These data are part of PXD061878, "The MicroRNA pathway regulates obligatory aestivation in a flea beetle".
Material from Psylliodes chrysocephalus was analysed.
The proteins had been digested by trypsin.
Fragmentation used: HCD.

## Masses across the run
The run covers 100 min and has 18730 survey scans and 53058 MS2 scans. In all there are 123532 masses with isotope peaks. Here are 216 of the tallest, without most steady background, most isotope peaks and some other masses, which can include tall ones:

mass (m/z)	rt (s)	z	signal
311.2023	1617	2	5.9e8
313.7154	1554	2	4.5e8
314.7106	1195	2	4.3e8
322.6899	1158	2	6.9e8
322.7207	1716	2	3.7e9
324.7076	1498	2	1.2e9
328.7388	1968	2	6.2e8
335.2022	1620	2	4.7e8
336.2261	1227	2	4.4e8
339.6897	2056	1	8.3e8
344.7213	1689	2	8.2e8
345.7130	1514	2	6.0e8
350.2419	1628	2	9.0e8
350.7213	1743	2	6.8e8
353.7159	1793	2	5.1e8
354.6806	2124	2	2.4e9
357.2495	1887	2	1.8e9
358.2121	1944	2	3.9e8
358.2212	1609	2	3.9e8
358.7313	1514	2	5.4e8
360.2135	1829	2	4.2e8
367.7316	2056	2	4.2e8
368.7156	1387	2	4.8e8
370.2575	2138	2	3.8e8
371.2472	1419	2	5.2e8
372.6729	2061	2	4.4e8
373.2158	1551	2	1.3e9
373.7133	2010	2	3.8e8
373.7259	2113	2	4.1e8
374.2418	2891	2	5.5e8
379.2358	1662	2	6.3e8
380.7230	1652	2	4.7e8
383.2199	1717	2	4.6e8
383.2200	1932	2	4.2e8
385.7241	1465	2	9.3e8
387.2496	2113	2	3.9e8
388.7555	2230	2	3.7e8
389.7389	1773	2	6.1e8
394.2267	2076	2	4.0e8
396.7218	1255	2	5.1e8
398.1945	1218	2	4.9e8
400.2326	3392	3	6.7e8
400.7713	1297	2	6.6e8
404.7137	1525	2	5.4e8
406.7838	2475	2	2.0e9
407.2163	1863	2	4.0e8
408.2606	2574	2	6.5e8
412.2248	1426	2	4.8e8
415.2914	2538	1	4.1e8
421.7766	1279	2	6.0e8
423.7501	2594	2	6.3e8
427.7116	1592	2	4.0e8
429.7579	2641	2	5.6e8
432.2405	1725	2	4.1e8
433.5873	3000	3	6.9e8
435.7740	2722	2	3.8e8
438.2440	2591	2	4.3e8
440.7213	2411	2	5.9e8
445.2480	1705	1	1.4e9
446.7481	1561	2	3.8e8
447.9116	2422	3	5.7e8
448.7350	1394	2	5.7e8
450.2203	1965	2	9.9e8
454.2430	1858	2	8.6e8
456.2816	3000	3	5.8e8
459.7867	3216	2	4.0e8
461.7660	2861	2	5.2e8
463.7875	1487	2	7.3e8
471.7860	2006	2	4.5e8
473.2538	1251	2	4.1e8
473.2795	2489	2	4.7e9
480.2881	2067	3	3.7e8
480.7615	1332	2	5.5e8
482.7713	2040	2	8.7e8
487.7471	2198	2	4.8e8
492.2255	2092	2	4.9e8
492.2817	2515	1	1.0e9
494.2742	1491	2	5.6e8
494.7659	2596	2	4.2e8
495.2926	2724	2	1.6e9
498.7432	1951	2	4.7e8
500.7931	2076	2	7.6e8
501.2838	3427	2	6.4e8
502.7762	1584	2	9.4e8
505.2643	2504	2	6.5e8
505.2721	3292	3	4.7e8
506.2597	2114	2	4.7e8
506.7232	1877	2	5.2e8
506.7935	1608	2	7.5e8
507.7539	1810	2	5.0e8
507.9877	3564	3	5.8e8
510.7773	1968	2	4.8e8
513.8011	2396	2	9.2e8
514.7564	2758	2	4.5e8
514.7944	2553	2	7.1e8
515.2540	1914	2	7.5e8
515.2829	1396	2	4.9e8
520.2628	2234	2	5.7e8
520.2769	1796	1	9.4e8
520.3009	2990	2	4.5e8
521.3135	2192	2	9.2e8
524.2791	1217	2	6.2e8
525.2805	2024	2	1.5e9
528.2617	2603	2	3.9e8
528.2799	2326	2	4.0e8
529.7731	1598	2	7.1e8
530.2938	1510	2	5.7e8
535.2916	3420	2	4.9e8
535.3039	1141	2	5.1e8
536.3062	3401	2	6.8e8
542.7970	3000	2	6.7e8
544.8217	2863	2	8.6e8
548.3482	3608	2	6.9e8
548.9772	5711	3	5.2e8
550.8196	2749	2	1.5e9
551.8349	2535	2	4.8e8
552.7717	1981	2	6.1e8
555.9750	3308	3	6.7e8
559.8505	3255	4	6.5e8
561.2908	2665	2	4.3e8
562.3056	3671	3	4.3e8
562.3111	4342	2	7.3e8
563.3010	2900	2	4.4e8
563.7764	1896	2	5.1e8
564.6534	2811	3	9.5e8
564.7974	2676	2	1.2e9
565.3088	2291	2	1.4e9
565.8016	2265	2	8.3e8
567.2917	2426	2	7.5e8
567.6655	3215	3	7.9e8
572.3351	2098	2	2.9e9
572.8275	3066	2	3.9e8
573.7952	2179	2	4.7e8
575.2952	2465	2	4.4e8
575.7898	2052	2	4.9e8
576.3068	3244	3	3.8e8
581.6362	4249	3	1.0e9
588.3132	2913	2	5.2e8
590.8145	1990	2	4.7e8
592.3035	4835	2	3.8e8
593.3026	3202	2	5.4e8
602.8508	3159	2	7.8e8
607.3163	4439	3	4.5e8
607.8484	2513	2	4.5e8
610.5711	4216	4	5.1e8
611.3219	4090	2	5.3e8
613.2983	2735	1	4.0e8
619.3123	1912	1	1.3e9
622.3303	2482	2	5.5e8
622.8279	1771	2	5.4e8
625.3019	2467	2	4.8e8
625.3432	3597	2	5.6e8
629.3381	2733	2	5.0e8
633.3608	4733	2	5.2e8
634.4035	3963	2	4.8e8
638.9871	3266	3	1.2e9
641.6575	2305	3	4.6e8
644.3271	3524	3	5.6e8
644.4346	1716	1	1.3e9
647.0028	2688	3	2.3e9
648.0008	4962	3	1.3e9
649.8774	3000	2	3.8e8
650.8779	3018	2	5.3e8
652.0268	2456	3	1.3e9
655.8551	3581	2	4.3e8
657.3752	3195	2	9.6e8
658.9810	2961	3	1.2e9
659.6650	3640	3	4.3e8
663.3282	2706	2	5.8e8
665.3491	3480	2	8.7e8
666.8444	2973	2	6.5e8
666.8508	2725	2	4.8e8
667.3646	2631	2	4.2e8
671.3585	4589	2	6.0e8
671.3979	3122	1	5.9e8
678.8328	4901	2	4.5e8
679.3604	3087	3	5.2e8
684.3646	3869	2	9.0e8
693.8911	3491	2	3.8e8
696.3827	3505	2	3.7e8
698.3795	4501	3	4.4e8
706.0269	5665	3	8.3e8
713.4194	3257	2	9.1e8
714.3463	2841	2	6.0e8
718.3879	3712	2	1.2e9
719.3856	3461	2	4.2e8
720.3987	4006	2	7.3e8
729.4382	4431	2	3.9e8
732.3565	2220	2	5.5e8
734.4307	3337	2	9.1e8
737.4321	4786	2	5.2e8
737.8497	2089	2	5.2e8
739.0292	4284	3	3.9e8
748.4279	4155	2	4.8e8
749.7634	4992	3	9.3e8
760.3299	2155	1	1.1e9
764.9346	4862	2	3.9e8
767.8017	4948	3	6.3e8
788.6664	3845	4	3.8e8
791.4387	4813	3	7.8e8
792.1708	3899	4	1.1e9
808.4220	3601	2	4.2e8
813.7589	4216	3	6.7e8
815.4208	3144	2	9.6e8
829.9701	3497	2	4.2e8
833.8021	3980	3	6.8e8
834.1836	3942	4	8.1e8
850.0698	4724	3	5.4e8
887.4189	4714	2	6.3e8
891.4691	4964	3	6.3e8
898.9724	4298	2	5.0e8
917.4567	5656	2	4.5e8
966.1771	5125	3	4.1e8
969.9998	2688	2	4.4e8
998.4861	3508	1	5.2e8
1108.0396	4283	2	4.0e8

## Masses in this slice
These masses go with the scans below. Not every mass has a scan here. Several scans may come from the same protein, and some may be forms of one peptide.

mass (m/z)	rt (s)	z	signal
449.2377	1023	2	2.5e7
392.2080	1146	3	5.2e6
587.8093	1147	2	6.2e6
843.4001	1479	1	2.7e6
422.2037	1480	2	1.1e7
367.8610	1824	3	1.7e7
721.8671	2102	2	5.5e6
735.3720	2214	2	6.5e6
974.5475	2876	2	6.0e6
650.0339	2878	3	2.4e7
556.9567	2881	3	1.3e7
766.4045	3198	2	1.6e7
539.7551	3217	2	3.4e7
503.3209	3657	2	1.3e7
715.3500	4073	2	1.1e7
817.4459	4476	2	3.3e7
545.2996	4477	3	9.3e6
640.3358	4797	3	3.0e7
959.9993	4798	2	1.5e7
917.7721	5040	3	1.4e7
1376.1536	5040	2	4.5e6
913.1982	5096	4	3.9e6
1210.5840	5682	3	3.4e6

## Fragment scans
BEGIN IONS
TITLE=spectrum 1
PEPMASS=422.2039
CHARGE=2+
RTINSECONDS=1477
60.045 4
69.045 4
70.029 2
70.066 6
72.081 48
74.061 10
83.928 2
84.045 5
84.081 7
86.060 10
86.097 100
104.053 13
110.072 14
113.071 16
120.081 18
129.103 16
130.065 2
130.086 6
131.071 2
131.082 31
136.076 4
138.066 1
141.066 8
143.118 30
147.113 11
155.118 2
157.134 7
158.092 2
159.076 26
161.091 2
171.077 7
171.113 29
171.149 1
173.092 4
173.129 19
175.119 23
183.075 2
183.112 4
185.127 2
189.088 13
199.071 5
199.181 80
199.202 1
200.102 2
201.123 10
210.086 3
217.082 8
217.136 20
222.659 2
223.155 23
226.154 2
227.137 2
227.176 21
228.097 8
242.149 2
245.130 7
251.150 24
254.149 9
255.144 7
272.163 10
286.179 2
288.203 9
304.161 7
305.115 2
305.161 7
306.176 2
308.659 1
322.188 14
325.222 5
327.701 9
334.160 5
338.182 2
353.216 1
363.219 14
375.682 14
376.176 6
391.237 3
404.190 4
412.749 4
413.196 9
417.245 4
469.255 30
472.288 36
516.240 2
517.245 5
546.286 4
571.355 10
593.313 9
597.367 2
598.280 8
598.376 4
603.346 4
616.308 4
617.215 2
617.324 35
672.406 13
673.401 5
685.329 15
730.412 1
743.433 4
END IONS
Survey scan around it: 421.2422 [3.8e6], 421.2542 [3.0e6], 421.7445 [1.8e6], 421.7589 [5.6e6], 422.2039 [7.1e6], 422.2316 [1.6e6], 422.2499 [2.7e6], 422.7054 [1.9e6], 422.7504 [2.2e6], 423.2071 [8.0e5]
Peptide call: GTSEFFR, probability 0.85
Source protein: Ig-like domain-containing protein (PSYICH_LOCUS12261, A0A9P0GDE6)
Peak identities: 60.045 S immonium, 74.061 T immonium, 84.045 E-H2O immonium, 120.081 F immonium, 131.082 a2, 141.066 b2-H2O, 158.092 y1-NH3, 159.076 b2, 175.119 y1, 228.097 b3-H2O, 305.161 y2-NH3, 322.188 y2, 334.160 y5-H2O++, 413.196 precursor-H2O++, 469.255 y3, 685.329 y5

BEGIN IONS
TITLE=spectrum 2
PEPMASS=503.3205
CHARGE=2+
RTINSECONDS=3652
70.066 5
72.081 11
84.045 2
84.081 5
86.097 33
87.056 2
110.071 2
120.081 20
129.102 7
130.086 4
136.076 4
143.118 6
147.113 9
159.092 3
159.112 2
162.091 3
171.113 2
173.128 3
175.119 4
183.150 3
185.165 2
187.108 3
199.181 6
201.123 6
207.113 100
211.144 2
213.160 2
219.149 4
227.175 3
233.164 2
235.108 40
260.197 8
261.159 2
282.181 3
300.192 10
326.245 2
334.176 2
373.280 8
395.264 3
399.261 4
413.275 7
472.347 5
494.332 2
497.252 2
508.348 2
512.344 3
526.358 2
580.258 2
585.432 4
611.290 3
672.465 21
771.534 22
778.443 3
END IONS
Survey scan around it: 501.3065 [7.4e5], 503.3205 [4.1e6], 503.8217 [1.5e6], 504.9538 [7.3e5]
Peptide call: SFVSIVLLK, probability 0.99
Source protein: Ig-like domain-containing protein (PSYICH_LOCUS12261, A0A9P0GDE6)
Peak identities: 72.081 V immonium, 84.081 K-NH3 immonium, 86.097 L/I immonium, 120.081 F immonium, 129.102 y1-H2O, 130.086 y1-NH3, 147.113 y1, 159.112 int(VS-CO), 173.128 int(SI-CO), 185.165 int(IV-CO), 187.108 int(VS), 199.181 int(LL-CO), 201.123 int(SI), 207.113 a2, 213.160 int(IV), 227.175 int(LL), 235.108 b2, 260.197 y2, 282.181 int(VSI-H2O), 300.192 int(VSI), 326.245 int(IVL), 334.176 b3, 373.280 y3, 399.261 int(VSIV), 413.275 int(SIVL), 472.347 y4, 585.432 y5, 672.465 y6, 771.534 y7

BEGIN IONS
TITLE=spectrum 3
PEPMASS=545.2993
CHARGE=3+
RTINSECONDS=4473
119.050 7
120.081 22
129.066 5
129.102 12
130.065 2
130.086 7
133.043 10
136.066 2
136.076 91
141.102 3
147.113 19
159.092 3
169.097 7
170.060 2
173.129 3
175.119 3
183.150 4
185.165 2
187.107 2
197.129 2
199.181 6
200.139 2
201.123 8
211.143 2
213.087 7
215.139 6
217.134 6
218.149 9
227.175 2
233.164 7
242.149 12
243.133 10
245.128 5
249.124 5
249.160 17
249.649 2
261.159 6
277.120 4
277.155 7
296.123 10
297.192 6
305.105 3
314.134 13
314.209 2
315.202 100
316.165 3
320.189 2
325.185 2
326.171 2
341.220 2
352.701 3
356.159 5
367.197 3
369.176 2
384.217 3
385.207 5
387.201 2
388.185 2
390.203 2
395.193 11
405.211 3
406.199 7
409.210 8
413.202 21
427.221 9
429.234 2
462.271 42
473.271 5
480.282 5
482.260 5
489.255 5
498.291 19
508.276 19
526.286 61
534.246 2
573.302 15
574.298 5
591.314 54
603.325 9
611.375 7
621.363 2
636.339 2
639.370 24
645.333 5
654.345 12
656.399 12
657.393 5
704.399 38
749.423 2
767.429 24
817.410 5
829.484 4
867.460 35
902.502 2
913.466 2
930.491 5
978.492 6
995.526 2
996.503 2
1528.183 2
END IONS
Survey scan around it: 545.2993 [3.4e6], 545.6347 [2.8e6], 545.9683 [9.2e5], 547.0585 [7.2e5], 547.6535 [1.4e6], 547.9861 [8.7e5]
Peptide call: IPDTVLQYIEFPAK, probability 0.99
Source protein: Regucalcin (PSYICH_LOCUS8466, A0A9P0CXQ7)
Peak identities: 120.081 F immonium, 129.102 y1-H2O, 130.086 y1-NH3, 136.076 Y immonium, 141.102 int(PA-CO), 147.113 y1, 169.097 int(PA), 183.150 a2, 200.139 y2-H2O, 201.123 y2-NH3, 211.143 b2, 213.087 int(PD), 215.139 int(IE-CO), 217.134 int(FP-CO), 218.149 y2, 242.149 int(LQ), 243.133 int(IE), 245.128 int(FP), 249.124 int(EF-CO), 249.160 int(YI-CO), 277.120 int(EF), 277.155 int(YI), 296.123 int(PDT-H2O), 297.192 y3-H2O, 314.134 int(PDT), 314.209 int(TVL), 315.202 y3, 316.165 int(FPA), 326.171 b3, 341.220 int(VLQ), 352.701 y6++, 388.185 int(YIE-H2O), 390.203 int(IEF), 405.211 int(LQY), 406.199 int(YIE), 409.210 b4-H2O, 413.202 int(PDTV), 427.221 b4, 429.234 int(DTVL), 462.271 y4, 489.255 y8-H2O++, 498.291 a5, 508.276 b5-H2O, 526.286 b5, 573.302 y5-H2O, 591.314 y5, 611.375 a6, 621.363 b6-H2O, 639.370 b6, 654.345 int(PDTVLQ), 704.399 y6, 749.423 b7-H2O, 767.429 b7, 867.460 y7, 902.502 a8, 913.466 b8-NH3, 930.491 b8, 978.492 y8-NH3, 995.526 y8

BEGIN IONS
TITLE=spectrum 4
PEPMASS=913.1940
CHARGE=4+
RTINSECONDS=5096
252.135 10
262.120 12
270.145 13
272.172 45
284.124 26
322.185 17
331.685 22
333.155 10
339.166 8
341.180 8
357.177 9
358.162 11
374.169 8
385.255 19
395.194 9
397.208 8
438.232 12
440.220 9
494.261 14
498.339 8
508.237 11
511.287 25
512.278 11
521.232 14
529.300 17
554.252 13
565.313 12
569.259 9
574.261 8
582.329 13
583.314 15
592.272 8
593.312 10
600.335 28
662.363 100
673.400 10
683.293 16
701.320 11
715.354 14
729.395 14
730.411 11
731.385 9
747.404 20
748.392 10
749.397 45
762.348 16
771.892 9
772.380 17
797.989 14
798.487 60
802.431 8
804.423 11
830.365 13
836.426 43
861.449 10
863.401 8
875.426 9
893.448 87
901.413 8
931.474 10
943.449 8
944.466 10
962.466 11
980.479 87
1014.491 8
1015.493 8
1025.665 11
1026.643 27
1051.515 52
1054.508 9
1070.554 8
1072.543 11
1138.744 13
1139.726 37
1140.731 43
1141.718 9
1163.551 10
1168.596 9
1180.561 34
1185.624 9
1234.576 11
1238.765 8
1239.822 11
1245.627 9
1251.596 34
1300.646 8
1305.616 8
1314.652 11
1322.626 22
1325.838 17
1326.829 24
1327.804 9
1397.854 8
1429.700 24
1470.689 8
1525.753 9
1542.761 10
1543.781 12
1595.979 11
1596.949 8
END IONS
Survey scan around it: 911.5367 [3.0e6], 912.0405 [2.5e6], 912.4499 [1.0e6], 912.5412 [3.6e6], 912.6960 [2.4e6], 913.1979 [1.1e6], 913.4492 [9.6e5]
Peptide call: QITSVAFGGPNLDELYVTSAN[Deamidated]FAAEASGSSPGSVFR at M+2, probability 0.75; QITSVAFGGPNLDELYVTSANFAAEASGSSPGSVFR at M+3, probability 0.15
The extra dalton could be deamidation or an isotope peak.
Source protein: Regucalcin (PSYICH_LOCUS8466, A0A9P0CXQ7)
Peak identities for the first candidate: 262.120 int(FGG), 322.185 y2, 331.685 y6++, 333.155 int(AFGG), 341.180 int(PGSV), 358.162 int(LDE), 511.287 b5-H2O, 512.278 b5-NH3, 529.300 b5, 565.313 y5, 569.259 int(PNLDE), 582.329 b6-H2O, 583.314 b6-NH3, 600.335 b6, 662.363 y6, 729.395 b7-H2O, 731.385 y7-H2O, 747.404 b7, 749.397 y7, 804.423 b8, 836.426 y8, 861.449 b9, 863.401 y18-NH3++, 875.426 y9-H2O, 893.448 y9, 962.466 y10-H2O, 980.479 y10, 1051.515 y11, 1072.543 b11, 1168.596 b12-NH3, 1180.561 y12, 1185.624 b12, 1234.576 y13-NH3, 1251.596 y13, 1300.646 b13, 1305.616 y14-NH3, 1322.626 y14, 1429.700 b14, 1525.753 b15-NH3, 1542.761 b15

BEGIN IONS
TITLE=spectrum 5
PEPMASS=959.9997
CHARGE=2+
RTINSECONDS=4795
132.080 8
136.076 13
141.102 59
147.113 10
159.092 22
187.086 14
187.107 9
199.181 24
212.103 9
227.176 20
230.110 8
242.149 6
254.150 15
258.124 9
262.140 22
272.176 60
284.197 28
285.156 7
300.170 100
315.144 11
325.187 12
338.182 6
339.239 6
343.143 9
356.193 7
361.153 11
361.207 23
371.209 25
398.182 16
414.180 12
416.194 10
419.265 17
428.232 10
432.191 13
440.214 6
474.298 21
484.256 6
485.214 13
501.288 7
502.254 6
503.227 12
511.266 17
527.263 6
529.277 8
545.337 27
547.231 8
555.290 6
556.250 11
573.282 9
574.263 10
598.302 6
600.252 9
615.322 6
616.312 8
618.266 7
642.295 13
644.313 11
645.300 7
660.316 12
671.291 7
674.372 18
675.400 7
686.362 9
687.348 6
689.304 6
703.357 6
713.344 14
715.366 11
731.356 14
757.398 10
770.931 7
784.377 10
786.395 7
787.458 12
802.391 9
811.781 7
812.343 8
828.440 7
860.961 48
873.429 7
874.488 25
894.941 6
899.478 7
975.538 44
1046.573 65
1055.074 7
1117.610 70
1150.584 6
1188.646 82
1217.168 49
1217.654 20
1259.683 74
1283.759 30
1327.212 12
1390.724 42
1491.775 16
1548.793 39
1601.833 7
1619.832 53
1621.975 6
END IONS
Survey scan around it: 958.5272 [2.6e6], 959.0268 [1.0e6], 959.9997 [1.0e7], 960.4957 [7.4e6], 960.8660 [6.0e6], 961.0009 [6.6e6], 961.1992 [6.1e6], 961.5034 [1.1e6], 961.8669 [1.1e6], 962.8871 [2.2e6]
Peptide call: IWAGTMAAAATSLEALVDK, probability 0.99
Source protein: Regucalcin (PSYICH_LOCUS8466, A0A9P0CXQ7)
Peak identities: 147.113 y1, 159.092 W immonium, 258.124 int(WA), 262.140 y2, 272.176 a2, 284.197 int(ALV), 285.156 int(AAAA), 300.170 b2, 315.144 int(WAG), 361.153 int(AGTM), 361.207 y3, 371.209 b3, 416.194 int(WAGT), 428.232 b4, 511.266 b5-H2O, 529.277 b5, 660.316 b6, 674.372 y6, 687.348 y14-NH3++, 703.357 a7, 713.344 b7-H2O, 731.356 b7, 784.377 b8-H2O, 787.458 y7, 802.391 b8, 873.429 b9, 874.488 y8, 894.941 y18-NH3++, 975.538 y9, 1046.573 y10, 1117.610 y11, 1188.646 y12, 1259.683 y13, 1390.724 y14, 1491.775 y15, 1548.793 y16, 1601.833 y17-H2O, 1619.832 y17

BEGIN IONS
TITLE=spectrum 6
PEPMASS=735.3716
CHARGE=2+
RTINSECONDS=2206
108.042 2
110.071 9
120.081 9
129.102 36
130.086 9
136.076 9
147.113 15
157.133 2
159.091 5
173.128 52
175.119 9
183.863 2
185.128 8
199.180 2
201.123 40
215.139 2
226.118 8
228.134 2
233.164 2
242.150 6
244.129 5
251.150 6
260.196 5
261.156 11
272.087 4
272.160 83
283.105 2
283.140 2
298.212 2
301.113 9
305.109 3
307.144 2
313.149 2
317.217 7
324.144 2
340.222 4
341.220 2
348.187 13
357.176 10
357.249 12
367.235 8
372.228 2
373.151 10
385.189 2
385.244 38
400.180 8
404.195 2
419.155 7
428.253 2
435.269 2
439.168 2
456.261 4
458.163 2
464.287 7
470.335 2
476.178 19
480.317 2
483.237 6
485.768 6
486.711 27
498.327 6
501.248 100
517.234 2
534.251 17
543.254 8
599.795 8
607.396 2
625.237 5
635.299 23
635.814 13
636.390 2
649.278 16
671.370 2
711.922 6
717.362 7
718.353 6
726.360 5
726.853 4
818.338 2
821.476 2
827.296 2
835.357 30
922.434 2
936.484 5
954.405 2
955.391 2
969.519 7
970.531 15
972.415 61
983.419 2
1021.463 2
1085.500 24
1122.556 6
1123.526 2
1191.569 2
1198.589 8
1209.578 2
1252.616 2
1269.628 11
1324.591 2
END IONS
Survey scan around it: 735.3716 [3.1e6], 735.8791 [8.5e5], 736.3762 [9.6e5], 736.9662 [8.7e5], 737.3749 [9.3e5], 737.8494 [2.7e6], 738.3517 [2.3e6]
Peptide call: SIALIHWDGESNK, probability 0.99
Source protein: Regucalcin (PSYICH_LOCUS8466, A0A9P0CXQ7)
Peak identities: 110.071 H immonium, 129.102 y1-H2O, 130.086 y1-NH3, 147.113 y1, 157.133 int(IA-CO), 159.091 W immonium, 173.128 a2, 185.128 int(IA), 201.123 b2, 244.129 y2-NH3, 251.150 int(IH), 261.156 y2, 272.160 b3, 298.212 int(IAL), 324.144 int(HW), 348.187 y3, 357.249 a4, 367.235 b4-H2O, 385.244 b4, 435.269 int(ALIH), 470.335 a5, 480.317 b5-H2O, 486.711 y8++, 498.327 b5, 534.251 y5, 543.254 y9++, 599.795 y10++, 649.278 y6, 726.360 precursor-H2O++, 726.853 precursor-NH3++, 818.338 y7-NH3, 835.357 y7, 936.484 b8, 954.405 y8-H2O, 955.391 y8-NH3, 972.415 y8, 1085.500 y9, 1122.556 b10, 1191.569 b11-H2O, 1198.589 y10, 1209.578 b11, 1269.628 y11

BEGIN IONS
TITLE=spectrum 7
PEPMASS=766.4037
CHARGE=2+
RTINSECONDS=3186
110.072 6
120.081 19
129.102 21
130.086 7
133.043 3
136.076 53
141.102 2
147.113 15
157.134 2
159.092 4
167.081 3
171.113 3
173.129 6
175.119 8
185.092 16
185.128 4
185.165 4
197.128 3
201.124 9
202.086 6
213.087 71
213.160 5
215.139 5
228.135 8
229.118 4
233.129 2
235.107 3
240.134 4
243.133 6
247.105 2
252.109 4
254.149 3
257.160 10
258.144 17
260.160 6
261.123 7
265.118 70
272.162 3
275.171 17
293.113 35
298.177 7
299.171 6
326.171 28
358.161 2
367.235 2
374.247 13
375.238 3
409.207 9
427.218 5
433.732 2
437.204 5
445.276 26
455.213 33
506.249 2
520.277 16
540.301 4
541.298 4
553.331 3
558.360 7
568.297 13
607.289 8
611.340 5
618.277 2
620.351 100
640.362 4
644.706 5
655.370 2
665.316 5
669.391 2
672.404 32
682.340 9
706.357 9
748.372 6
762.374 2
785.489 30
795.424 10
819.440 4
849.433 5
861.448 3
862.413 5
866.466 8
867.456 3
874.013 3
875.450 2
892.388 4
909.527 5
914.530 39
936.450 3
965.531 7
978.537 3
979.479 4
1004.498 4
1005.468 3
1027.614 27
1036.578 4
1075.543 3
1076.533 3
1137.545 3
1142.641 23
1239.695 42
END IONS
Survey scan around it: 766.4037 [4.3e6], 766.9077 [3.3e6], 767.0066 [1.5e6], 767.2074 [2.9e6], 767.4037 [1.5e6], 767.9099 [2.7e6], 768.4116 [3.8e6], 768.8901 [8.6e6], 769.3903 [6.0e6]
Peptide call: YEPDIEINIAVQK, probability 0.99
Source protein: Ig-like domain-containing protein (PSYICH_LOCUS12261, A0A9P0GDE6)
Peak identities: 129.102 y1-H2O, 130.086 y1-NH3, 136.076 Y immonium, 147.113 y1, 157.134 int(IA-CO), 171.113 int(AV), 185.092 int(PD-CO), 185.128 int(IA), 201.124 int(DI-CO), 213.087 int(PD), 215.139 int(IE-CO), 228.135 int(IN), 229.118 int(DI), 243.133 int(IE), 257.160 y2-H2O, 258.144 y2-NH3, 265.118 a2, 275.171 y2, 293.113 b2, 299.171 int(NIA), 326.171 int(PDI), 358.161 int(DIE), 445.276 y4, 455.213 int(EPDI), 558.360 y5, 568.297 int(PDIEI), 611.340 y11-H2O++, 618.277 b5, 620.351 y11++, 672.404 y6, 682.340 int(PDIEIN), 785.489 y7, 914.530 y8, 1027.614 y9, 1142.641 y10, 1239.695 y11

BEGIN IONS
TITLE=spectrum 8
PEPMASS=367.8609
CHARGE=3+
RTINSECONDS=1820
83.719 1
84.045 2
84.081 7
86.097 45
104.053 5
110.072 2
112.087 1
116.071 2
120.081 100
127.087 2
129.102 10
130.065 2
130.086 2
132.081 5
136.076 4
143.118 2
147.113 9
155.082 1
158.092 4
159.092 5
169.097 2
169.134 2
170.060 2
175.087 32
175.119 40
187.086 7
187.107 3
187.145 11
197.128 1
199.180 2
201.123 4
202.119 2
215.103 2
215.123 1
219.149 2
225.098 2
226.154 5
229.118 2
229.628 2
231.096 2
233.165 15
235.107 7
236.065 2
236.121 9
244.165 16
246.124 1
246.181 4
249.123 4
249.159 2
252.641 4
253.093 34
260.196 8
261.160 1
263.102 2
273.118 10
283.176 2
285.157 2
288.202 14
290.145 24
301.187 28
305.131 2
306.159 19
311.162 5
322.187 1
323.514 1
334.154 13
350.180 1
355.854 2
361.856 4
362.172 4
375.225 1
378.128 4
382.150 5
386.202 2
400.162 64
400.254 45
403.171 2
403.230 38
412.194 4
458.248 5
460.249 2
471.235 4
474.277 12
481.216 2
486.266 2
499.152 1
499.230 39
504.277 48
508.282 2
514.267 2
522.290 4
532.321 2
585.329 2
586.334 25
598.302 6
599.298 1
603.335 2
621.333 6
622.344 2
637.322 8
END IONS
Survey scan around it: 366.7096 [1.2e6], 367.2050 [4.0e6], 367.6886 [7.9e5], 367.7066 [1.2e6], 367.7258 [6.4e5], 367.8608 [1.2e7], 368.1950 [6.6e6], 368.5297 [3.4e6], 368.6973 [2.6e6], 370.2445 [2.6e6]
Peptide call: DHFVVTLDR, probability 0.99
Source protein: Regucalcin (PSYICH_LOCUS8466, A0A9P0CXQ7)
Peak identities: 86.097 L/I immonium, 110.072 H immonium, 112.087 R-NH3 immonium, 120.081 F immonium, 158.092 y1-NH3, 175.119 y1, 201.123 int(VT), 202.119 y3++, 225.098 a2, 229.118 int(LD), 252.641 y4++, 253.093 b2, 273.118 y2-NH3, 290.145 y2, 350.180 b6++, 361.856 precursor-H2O+++, 382.150 b3-H2O, 386.202 y3-NH3, 400.162 b3, 403.230 y3, 471.235 a4, 481.216 b4-H2O, 486.266 y4-H2O, 499.230 b4, 504.277 y4, 585.329 y5-H2O, 598.302 b5

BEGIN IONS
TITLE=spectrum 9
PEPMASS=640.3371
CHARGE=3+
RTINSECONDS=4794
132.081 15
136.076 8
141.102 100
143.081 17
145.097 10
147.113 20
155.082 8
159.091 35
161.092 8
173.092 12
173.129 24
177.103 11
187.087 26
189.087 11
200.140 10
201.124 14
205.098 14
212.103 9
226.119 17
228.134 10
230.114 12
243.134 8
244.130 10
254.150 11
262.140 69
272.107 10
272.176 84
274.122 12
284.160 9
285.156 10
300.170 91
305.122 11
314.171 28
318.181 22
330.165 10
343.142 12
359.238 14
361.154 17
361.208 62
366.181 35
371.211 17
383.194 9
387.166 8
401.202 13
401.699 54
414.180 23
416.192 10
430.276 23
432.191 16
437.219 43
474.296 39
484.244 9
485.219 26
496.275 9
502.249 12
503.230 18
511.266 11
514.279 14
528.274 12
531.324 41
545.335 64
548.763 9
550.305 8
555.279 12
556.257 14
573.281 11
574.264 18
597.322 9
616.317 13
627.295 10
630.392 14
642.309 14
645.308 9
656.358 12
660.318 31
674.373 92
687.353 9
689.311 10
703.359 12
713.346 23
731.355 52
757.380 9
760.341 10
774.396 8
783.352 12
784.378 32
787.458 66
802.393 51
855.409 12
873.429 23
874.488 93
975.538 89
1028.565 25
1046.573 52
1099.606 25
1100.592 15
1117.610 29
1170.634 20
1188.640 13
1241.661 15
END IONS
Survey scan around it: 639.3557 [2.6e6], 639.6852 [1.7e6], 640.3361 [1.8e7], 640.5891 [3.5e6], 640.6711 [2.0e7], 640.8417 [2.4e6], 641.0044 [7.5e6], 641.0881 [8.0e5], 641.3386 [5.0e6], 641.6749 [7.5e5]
Same neutral mass as scan 5, in a different charge state and at about the same time. Recurring here: scan 5's y3, y6, y7, y8, y9, y10, y11 and y12.
Peptide call: IWAGTMAAAATSLEALVDK, probability 0.99
Source protein: Regucalcin (PSYICH_LOCUS8466, A0A9P0CXQ7)
Peak identities: 143.081 int(AA), 145.097 int(AT-CO), 147.113 y1, 155.082 int(AT-H2O), 159.091 W immonium, 161.092 int(TS-CO), 173.092 int(AT), 173.129 int(SL-CO), 189.087 int(TS), 201.124 int(SL), 212.103 int(AGT-H2O), 230.114 int(AGT), 243.134 int(LE), 244.130 y2-H2O, 262.140 y2, 272.176 a2, 274.122 int(MAA), 285.156 int(AAAA), 300.170 b2, 314.171 int(LEA), 330.165 int(SLE), 361.154 int(AGTM), 361.208 y3, 371.211 b3, 401.202 int(SLEA), 416.192 int(WAGT), 474.296 y4, 511.266 b5-H2O, 545.335 y5, 550.305 y11-H2O++, 642.309 b6-H2O, 656.358 y6-H2O, 660.318 b6, 674.373 y6, 687.353 y14-NH3++, 703.359 a7, 713.346 b7-H2O, 731.355 b7, 774.396 a8, 784.378 b8-H2O, 787.458 y7, 802.393 b8, 873.429 b9, 874.488 y8, 975.538 y9, 1028.565 y10-H2O, 1046.573 y10, 1099.606 y11-H2O, 1100.592 y11-NH3, 1117.610 y11, 1170.634 y12-H2O, 1188.640 y12

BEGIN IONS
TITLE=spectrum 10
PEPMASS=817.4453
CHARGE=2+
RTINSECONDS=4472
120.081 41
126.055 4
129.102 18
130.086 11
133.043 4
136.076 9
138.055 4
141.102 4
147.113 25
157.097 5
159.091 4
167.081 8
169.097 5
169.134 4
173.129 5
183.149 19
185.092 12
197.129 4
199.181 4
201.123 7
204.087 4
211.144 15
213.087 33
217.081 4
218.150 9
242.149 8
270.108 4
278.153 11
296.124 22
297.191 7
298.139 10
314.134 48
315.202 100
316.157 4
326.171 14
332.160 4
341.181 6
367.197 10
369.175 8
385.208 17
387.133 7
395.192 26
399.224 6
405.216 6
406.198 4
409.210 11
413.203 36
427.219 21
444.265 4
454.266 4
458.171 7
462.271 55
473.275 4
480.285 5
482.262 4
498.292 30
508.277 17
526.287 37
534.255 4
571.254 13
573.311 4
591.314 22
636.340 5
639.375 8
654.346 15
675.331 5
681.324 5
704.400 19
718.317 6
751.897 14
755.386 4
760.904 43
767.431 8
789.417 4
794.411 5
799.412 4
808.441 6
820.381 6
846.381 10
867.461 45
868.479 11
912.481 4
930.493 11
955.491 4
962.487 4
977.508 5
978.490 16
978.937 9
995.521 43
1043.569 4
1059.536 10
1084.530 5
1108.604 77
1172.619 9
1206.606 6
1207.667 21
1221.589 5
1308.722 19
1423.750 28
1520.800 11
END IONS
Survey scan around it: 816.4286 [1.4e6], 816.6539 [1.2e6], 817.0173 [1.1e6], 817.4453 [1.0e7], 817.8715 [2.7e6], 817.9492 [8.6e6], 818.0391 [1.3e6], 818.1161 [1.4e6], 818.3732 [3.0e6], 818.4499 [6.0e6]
The same neutral mass as scan 3, at another charge and at about the same time. Shared peaks include that scan's y1, y2, y3, y4, y5, y6, y7 and y8.
Peptide call: IPDTVLQYIEFPAK, probability 0.99
Source protein: Regucalcin (PSYICH_LOCUS8466, A0A9P0CXQ7)
Peak identities: 120.081 F immonium, 129.102 y1-H2O, 130.086 y1-NH3, 136.076 Y immonium, 141.102 int(PA-CO), 147.113 y1, 169.097 int(PA), 183.149 a2, 185.092 int(PD-CO), 201.123 y2-NH3, 211.144 b2, 213.087 int(PD), 217.081 int(DT), 218.150 y2, 242.149 int(LQ), 296.124 int(PDT-H2O), 297.191 y3-H2O, 314.134 int(PDT), 315.202 y3, 326.171 b3, 399.224 a4, 405.216 int(LQY), 406.198 int(YIE), 409.210 b4-H2O, 413.203 int(PDTV), 427.219 b4, 462.271 y4, 498.292 a5, 508.277 b5-H2O, 526.287 b5, 534.255 int(QYIE), 591.314 y5, 639.375 b6, 654.346 int(PDTVLQ), 704.400 y6, 751.897 y13-H2O++, 760.904 y13++, 767.431 b7, 808.441 precursor-H2O++, 867.461 y7, 912.481 b8-H2O, 930.493 b8, 977.508 y8-H2O, 978.490 y8-NH3, 995.521 y8, 1043.569 b9, 1108.604 y9, 1172.619 b10, 1207.667 y10, 1308.722 y11, 1423.750 y12, 1520.800 y13

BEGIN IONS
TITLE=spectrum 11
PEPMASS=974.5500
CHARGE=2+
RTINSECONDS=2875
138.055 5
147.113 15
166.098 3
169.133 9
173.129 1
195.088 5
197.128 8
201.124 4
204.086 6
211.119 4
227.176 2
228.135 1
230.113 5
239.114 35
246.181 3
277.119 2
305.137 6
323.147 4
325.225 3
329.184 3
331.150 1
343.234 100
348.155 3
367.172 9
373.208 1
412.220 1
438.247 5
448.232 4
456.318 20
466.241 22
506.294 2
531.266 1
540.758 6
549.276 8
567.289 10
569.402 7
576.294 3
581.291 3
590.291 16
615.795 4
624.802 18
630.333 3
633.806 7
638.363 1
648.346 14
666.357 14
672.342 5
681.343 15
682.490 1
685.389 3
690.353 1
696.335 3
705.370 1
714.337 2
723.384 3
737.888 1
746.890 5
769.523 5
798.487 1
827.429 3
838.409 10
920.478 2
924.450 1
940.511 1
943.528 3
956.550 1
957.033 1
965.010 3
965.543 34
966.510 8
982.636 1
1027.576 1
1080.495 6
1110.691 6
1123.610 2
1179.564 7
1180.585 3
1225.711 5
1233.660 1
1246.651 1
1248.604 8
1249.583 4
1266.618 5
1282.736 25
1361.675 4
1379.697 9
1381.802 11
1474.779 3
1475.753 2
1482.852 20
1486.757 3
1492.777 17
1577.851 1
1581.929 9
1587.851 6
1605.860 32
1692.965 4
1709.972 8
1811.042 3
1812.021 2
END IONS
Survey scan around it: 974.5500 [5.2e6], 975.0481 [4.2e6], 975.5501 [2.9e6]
Peptide call: HTQVTVGDQNVSIIIPVK, probability 0.99
Source protein: Regucalcin (PSYICH_LOCUS8466, A0A9P0CXQ7)
Peak identities: 147.113 y1, 169.133 int(PV-CO), 173.129 int(VT-CO), 197.128 int(PV), 201.124 int(VT), 211.119 a2, 227.176 int(II), 228.135 int(QV), 230.113 int(TQ), 239.114 b2, 246.181 y2, 325.225 y3-H2O, 329.184 int(TQV), 343.234 y3, 367.172 b3, 438.247 a4, 448.232 b4-H2O, 456.318 y4, 466.241 b4, 540.758 b10++, 549.276 b5-H2O, 567.289 b5, 569.402 y5, 581.291 b11-H2O++, 590.291 b11++, 624.802 b12-H2O++, 633.806 b12++, 638.363 a6, 648.346 b6-H2O, 666.357 b6, 681.343 b13-H2O++, 682.490 y6, 690.353 b13++, 705.370 b7-H2O, 723.384 b7, 737.888 b14-H2O++, 746.890 b14++, 769.523 y7, 838.409 b8, 965.543 precursor-H2O++, 982.636 y9, 1080.495 b10, 1110.691 y10, 1179.564 b11, 1225.711 y11, 1248.604 b12-H2O, 1249.583 b12-NH3, 1266.618 b12, 1282.736 y12, 1361.675 b13-H2O, 1379.697 b13, 1381.802 y13, 1474.779 b14-H2O, 1475.753 b14-NH3, 1482.852 y14, 1492.777 b14, 1581.929 y15, 1587.851 b15-H2O, 1605.860 b15, 1692.965 y16-NH3, 1709.972 y16, 1811.042 y17

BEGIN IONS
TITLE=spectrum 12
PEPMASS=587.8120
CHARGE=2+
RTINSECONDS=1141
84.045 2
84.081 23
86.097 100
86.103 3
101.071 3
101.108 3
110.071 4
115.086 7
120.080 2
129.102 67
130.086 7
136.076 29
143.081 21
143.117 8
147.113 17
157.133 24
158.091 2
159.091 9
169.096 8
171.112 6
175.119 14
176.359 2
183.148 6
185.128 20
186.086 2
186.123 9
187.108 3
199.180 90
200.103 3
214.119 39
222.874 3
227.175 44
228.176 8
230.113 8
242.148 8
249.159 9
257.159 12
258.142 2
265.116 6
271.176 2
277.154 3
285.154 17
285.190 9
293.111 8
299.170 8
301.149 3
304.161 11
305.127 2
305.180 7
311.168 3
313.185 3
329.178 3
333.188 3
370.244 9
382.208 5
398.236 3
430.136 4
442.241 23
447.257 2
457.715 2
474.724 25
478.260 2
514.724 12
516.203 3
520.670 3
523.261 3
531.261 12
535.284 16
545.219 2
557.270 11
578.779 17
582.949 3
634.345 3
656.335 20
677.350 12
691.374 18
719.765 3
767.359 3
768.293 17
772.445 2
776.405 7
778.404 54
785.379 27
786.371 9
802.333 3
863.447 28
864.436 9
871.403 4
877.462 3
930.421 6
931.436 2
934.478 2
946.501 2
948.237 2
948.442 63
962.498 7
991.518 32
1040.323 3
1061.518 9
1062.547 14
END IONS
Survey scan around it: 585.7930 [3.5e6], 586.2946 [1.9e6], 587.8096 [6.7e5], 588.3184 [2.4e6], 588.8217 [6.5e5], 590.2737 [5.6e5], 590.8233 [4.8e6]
Peptide call: ILYEVDHGTK, probability 0.90
Source protein: Regucalcin (PSYICH_LOCUS8466, A0A9P0CXQ7)
Peak identities: 84.045 E-H2O immonium, 84.081 K-NH3 immonium, 86.097 L/I immonium, 101.108 K immonium, 110.071 H immonium, 129.102 y1-H2O, 130.086 y1-NH3, 136.076 Y immonium, 147.113 y1, 199.180 a2, 227.175 b2, 249.159 int(LY-CO), 265.116 int(YE-CO), 277.154 int(LY), 293.111 int(YE), 305.180 y3, 442.241 y4, 474.724 y8++, 531.261 y9++, 557.270 y5, 656.335 y6, 767.359 y7-H2O, 785.379 y7, 930.421 y8-H2O, 948.442 y8, 1061.518 y9
Another precursor seems to contribute: IAGGVSGVGTTTR, 2+, precursor 588.32. Ions: 175.119 y1, 185.128 b2, 242.148 b3, 299.170 b4, 478.260 y4, 535.284 y5, 691.374 y7, 778.404 y8, 991.518 y11, 1062.547 y12

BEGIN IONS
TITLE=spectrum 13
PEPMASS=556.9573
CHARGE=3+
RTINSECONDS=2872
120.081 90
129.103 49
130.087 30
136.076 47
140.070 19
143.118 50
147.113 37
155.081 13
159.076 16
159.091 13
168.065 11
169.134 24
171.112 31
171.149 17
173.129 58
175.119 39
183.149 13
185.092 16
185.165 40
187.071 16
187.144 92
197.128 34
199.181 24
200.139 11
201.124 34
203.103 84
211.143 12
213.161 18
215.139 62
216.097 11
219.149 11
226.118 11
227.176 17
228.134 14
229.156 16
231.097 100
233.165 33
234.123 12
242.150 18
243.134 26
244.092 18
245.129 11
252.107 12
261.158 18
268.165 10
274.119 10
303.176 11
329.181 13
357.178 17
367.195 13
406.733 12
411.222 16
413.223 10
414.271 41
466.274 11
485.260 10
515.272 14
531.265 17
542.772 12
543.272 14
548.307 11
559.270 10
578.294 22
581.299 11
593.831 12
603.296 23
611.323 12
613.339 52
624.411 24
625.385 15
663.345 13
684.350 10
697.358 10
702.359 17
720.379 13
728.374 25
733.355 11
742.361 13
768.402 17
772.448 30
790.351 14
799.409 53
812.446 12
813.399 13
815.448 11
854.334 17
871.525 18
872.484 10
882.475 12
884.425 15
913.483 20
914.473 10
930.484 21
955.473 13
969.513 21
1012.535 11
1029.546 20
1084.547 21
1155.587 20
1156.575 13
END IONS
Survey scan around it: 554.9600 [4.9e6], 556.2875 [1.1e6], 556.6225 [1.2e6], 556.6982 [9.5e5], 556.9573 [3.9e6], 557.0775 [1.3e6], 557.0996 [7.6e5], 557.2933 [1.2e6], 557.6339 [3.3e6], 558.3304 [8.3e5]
Peptide call: TEIGIAN[Deamidated]GIAFDYKR, probability 0.99
Source protein: Regucalcin (PSYICH_LOCUS8466, A0A9P0CXQ7)
Peak identities: 120.081 F immonium, 136.076 Y immonium, 175.119 y1, 203.103 a2, 231.097 b2, 242.150 int(GIA), 244.092 int(AN[Deamidated]G), 357.178 int(GIAN[Deamidated]), 466.274 y3, 485.260 y8++, 542.772 y9++, 543.272 y9++ M+1, 578.294 y10++, 581.299 y4, 663.345 y12++, 728.374 y5, 799.409 y6, 969.513 y8, 1084.547 y9, 1155.587 y10

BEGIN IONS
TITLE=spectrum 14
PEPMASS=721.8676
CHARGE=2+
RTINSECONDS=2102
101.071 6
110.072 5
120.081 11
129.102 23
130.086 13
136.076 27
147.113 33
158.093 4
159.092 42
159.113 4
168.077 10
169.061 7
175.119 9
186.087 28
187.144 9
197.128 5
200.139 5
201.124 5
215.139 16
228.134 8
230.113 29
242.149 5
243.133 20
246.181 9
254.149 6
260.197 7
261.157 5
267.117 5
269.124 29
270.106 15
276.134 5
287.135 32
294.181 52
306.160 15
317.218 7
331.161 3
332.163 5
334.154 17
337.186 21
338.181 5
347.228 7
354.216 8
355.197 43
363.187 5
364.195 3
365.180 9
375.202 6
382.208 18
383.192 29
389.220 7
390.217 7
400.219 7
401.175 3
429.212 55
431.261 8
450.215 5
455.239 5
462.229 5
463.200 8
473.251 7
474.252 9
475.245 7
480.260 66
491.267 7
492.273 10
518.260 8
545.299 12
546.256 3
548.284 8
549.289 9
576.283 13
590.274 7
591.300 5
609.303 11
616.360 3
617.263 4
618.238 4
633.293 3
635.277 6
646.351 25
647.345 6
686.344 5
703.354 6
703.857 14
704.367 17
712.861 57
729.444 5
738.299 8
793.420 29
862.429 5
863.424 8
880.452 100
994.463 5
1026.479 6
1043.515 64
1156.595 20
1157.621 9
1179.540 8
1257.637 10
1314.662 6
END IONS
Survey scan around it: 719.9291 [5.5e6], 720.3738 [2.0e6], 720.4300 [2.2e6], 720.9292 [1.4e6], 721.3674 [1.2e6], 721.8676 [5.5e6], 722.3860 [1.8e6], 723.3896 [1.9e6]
Peptide call: QGTLYSFTNNAVK, probability 0.99
Source protein: Regucalcin (PSYICH_LOCUS8466, A0A9P0CXQ7)
Peak identities: 101.071 a1, 120.081 F immonium, 129.102 y1-H2O, 130.086 y1-NH3, 136.076 Y immonium, 147.113 y1, 158.093 a2, 168.077 b2-H2O, 169.061 b2-NH3, 186.087 b2, 187.144 int(TL-CO), 197.128 int(TL-H2O), 215.139 int(TL), 246.181 y2, 269.124 b3-H2O, 270.106 b3-NH3, 287.135 b3, 317.218 y3, 382.208 b4-H2O, 383.192 b4-NH3, 400.219 b4, 401.175 int(TNNA), 431.261 y4, 545.299 y5, 546.256 b5-NH3, 633.293 b6-NH3, 646.351 y6, 712.861 precursor-H2O++, 793.420 y7, 863.424 y8-NH3, 880.452 y8, 994.463 b9-H2O, 1026.479 y9-NH3, 1043.515 y9, 1156.595 y10, 1179.540 b11-H2O, 1257.637 y11, 1314.662 y12

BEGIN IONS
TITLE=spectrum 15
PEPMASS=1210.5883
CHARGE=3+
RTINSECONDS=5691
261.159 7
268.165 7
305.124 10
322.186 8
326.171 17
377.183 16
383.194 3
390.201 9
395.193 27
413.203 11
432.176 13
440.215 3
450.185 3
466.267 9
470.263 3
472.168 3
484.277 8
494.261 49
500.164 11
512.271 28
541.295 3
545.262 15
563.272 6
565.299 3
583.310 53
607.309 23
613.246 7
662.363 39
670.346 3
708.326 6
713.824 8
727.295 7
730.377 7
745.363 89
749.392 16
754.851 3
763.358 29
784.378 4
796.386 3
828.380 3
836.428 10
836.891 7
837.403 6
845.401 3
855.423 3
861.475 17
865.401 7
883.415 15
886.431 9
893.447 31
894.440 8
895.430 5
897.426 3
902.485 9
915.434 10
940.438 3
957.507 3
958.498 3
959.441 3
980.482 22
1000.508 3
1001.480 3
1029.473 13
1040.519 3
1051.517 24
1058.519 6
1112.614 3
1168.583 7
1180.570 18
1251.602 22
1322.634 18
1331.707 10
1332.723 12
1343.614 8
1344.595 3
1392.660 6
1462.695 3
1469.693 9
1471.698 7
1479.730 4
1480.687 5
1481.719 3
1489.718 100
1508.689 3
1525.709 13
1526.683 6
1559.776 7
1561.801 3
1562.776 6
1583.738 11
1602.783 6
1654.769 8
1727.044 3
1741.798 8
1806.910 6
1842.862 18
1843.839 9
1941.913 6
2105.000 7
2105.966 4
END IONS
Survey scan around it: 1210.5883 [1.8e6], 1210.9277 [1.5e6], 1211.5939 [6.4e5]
Peptide call: [Gln->pyro-Glu]-QITSVAFGGPNLDELYVTSANFAAEASGSSPGSVFR, probability 0.99
Source protein: Regucalcin (PSYICH_LOCUS8466, A0A9P0CXQ7)
Peak identities: 322.186 y2, 326.171 b3, 395.193 b4-H2O, 413.203 b4, 440.215 int(PNLD), 484.277 a5, 494.261 b5-H2O, 512.271 b5, 583.310 b6, 662.363 y6, 730.377 b7, 749.392 y7, 836.428 y8, 893.447 y9, 980.482 y10, 1051.517 y11, 1168.583 b12, 1180.570 y12, 1251.602 y13, 1322.634 y14, 1469.693 y15, 1583.738 y16, 1654.769 y17, 1741.798 y18, 1842.862 y19, 1941.913 y20, 2105.000 y21

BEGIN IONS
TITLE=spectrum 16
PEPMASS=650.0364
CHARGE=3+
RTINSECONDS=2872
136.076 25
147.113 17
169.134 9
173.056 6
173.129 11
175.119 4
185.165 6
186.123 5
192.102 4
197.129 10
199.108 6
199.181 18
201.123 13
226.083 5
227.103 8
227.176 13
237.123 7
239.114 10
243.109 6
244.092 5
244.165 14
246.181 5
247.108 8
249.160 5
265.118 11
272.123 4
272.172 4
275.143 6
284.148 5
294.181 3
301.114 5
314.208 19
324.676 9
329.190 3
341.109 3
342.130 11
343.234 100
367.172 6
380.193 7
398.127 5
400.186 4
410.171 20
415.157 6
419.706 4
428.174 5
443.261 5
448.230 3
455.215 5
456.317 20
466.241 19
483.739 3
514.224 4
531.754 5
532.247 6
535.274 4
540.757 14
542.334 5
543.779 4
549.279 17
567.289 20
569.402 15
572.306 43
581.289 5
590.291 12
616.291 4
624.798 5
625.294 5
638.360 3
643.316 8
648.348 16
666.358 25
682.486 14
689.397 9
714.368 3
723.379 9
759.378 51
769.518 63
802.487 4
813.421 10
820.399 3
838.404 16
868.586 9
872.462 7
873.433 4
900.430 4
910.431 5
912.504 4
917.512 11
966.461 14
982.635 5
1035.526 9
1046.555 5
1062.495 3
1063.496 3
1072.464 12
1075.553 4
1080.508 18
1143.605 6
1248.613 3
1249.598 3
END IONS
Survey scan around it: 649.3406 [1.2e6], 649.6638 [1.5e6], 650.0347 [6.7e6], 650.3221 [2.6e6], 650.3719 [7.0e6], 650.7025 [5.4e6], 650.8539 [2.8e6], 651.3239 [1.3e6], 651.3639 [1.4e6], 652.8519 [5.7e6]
Same neutral mass as scan 11, in a different charge state and at about the same time. Shared peaks include that scan's y1, y2, y3, y4, y5, y6, y7 and y9.
Peptide call: HTQVTVGDQNVSIIIPVK, probability 0.99
Source protein: Regucalcin (PSYICH_LOCUS8466, A0A9P0CXQ7)
Peak identities: 147.113 y1, 169.134 int(PV-CO), 173.056 int(GD), 173.129 int(VT-CO), 197.129 int(PV), 199.181 int(II-CO), 201.123 int(VT), 227.176 int(II), 239.114 b2, 243.109 int(QN), 244.092 int(DQ), 246.181 y2, 272.123 int(VGD), 275.143 b5-H2O++, 284.148 b5++, 301.114 int(GDQ), 314.208 int(SII), 324.676 b6-H2O++, 343.234 y3, 367.172 b3, 400.186 int(VGDQ), 415.157 int(GDQN), 419.706 b8++, 448.230 b4-H2O, 456.317 y4, 466.241 b4, 483.739 b9++, 531.754 b10-H2O++, 532.247 b10-NH3++, 540.757 b10++, 549.279 b5-H2O, 567.289 b5, 569.402 y5, 581.289 b11-H2O++, 590.291 b11++, 624.798 b12-H2O++, 625.294 b12-NH3++, 638.360 a6, 648.348 b6-H2O, 666.358 b6, 682.486 y6, 723.379 b7, 769.518 y7, 820.399 b8-H2O, 838.404 b8, 868.586 y8, 966.461 b9, 982.635 y9, 1062.495 b10-H2O, 1063.496 b10-H2O M+1, 1080.508 b10

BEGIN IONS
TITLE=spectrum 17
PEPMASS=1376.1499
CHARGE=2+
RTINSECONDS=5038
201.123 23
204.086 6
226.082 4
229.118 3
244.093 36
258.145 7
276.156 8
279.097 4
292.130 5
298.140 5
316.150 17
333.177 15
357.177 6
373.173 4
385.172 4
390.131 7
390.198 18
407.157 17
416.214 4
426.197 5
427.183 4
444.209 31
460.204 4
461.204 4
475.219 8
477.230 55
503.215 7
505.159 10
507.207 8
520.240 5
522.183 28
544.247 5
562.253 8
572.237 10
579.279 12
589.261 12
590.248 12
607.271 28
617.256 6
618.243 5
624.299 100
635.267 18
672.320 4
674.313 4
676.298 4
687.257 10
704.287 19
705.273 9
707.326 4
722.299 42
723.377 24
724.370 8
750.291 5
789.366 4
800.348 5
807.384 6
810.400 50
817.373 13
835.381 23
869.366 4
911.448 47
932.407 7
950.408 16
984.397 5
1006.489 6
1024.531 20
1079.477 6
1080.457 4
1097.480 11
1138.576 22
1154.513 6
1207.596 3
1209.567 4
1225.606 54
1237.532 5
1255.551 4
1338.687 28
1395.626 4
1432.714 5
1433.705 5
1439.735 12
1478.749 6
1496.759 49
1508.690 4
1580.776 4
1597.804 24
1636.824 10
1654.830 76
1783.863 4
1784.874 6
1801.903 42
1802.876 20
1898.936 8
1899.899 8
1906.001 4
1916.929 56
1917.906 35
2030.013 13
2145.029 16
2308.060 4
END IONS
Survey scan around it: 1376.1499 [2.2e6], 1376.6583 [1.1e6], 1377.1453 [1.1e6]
Peptide call: SLDQYDIDFGTGTLSNLTSVFSNEK, probability 0.99
Source protein: Regucalcin (PSYICH_LOCUS8466, A0A9P0CXQ7)
Peak identities: 201.123 b2, 229.118 int(LD), 244.093 int(DQ), 258.145 y2-H2O, 276.156 y2, 279.097 int(YD), 292.130 int(QY), 298.140 b3-H2O, 316.150 b3, 357.177 int(LDQ), 373.173 y3-NH3, 390.198 y3, 407.157 int(DQY), 416.214 a4, 426.197 b4-H2O, 427.183 b4-NH3, 444.209 b4, 460.204 y4-NH3, 477.230 y4, 507.207 int(YDID), 520.240 int(LDQY), 522.183 int(DQYD), 579.279 a5, 589.261 b5-H2O, 590.248 b5-NH3, 607.271 b5, 624.299 y5, 704.287 b6-H2O, 705.273 b6-NH3, 722.299 b6, 807.384 a7, 810.400 y7, 817.373 b7-H2O, 835.381 b7, 911.448 y8, 932.407 b8-H2O, 950.408 b8, 1024.531 y9, 1079.477 b9-H2O, 1080.457 b9-NH3, 1097.480 b9, 1138.576 y10, 1207.596 y11-H2O, 1209.567 y22-H2O++, 1225.606 y11, 1237.532 b11-H2O, 1255.551 b11, 1338.687 y12, 1439.735 y13, 1478.749 y14-H2O, 1496.759 y14, 1508.690 b14-H2O, 1580.776 y15-NH3, 1597.804 y15, 1636.824 y16-H2O, 1654.830 y16, 1784.874 y17-NH3, 1801.903 y17, 1899.899 y18-NH3, 1916.929 y18, 2030.013 y19, 2145.029 y20

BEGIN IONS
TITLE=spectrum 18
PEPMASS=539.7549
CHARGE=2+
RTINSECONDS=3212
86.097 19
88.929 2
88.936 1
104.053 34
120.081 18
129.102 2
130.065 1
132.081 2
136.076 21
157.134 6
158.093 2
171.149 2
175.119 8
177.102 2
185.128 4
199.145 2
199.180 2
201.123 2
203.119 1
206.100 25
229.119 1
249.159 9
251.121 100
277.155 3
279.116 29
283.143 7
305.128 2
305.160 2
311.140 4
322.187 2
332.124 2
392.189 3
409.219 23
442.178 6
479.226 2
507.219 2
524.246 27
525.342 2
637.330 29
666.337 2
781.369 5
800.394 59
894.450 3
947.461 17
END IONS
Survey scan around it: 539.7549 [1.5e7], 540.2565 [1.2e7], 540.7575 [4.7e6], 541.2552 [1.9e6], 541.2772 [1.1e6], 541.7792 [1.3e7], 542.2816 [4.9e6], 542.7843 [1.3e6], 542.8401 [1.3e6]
Peptide call: MFYIDSFR, probability 0.99
Source protein: Regucalcin (PSYICH_LOCUS8466, A0A9P0CXQ7)
Peak identities: 86.097 L/I immonium, 104.053 M immonium, 120.081 F immonium, 136.076 Y immonium, 158.093 y1-NH3, 175.119 y1, 201.123 int(ID-CO), 229.119 int(ID), 249.159 int(YI-CO), 251.121 a2, 277.155 int(YI), 279.116 b2, 283.143 int(FY-CO), 305.160 y2-NH3, 311.140 int(FY), 322.187 y2, 392.189 y3-NH3, 409.219 y3, 442.178 b3, 507.219 y4-NH3, 524.246 y4, 637.330 y5, 800.394 y6, 947.461 y7

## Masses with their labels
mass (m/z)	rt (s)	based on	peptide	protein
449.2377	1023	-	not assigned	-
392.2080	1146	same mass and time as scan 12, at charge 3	ILYEVDHGTK	Regucalcin (A0A9P0CXQ7)
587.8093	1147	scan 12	ILYEVDHGTK	Regucalcin (A0A9P0CXQ7)
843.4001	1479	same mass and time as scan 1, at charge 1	GTSEFFR	Ig-like domain-containing protein (A0A9P0GDE6)
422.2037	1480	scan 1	GTSEFFR	Ig-like domain-containing protein (A0A9P0GDE6)
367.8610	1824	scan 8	DHFVVTLDR	Regucalcin (A0A9P0CXQ7)
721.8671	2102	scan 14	QGTLYSFTNNAVK	Regucalcin (A0A9P0CXQ7)
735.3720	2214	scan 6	SIALIHWDGESNK	Regucalcin (A0A9P0CXQ7)
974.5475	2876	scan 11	HTQVTVGDQNVSIIIPVK	Regucalcin (A0A9P0CXQ7)
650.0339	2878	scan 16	HTQVTVGDQNVSIIIPVK	Regucalcin (A0A9P0CXQ7)
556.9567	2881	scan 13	TEIGIAN[Deamidated]GIAFDYKR	Regucalcin (A0A9P0CXQ7)
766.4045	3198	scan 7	YEPDIEINIAVQK	Ig-like domain-containing protein (A0A9P0GDE6)
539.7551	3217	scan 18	MFYIDSFR	Regucalcin (A0A9P0CXQ7)
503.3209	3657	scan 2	SFVSIVLLK	Ig-like domain-containing protein (A0A9P0GDE6)
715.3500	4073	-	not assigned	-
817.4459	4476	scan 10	IPDTVLQYIEFPAK	Regucalcin (A0A9P0CXQ7)
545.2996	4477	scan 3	IPDTVLQYIEFPAK	Regucalcin (A0A9P0CXQ7)
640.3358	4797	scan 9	IWAGTMAAAATSLEALVDK	Regucalcin (A0A9P0CXQ7)
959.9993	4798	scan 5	IWAGTMAAAATSLEALVDK	Regucalcin (A0A9P0CXQ7)
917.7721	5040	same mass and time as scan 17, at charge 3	SLDQYDIDFGTGTLSNLTSVFSNEK	Regucalcin (A0A9P0CXQ7)
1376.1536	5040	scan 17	SLDQYDIDFGTGTLSNLTSVFSNEK	Regucalcin (A0A9P0CXQ7)
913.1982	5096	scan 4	QITSVAFGGPNLDELYVTSAN[Deamidated]FAAEASGSSPGSVFR at M+2 (uncertain)	Regucalcin (A0A9P0CXQ7)
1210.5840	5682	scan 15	[Gln->pyro-Glu]-QITSVAFGGPNLDELYVTSANFAAEASGSSPGSVFR	Regucalcin (A0A9P0CXQ7)

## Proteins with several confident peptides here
- Scans 1, 2 and 7: 3 peptides of Ig-like domain-containing protein (PSYICH_LOCUS12261, A0A9P0GDE6). These scans cover residues 58-64, 182-194 and 320-328 of its 510 residues.
- Scans 3, 4, 5, 6, 8, 9, 10, 11, 12, 13, 14, 15, 16, 17 and 18: 11 peptides of Regucalcin (PSYICH_LOCUS8466, A0A9P0CXQ7). These scans cover residues 47-64, 68-89, 95-104, 118-149, 153-167, 170-177, 179-203 and 240-289 of its 305 residues.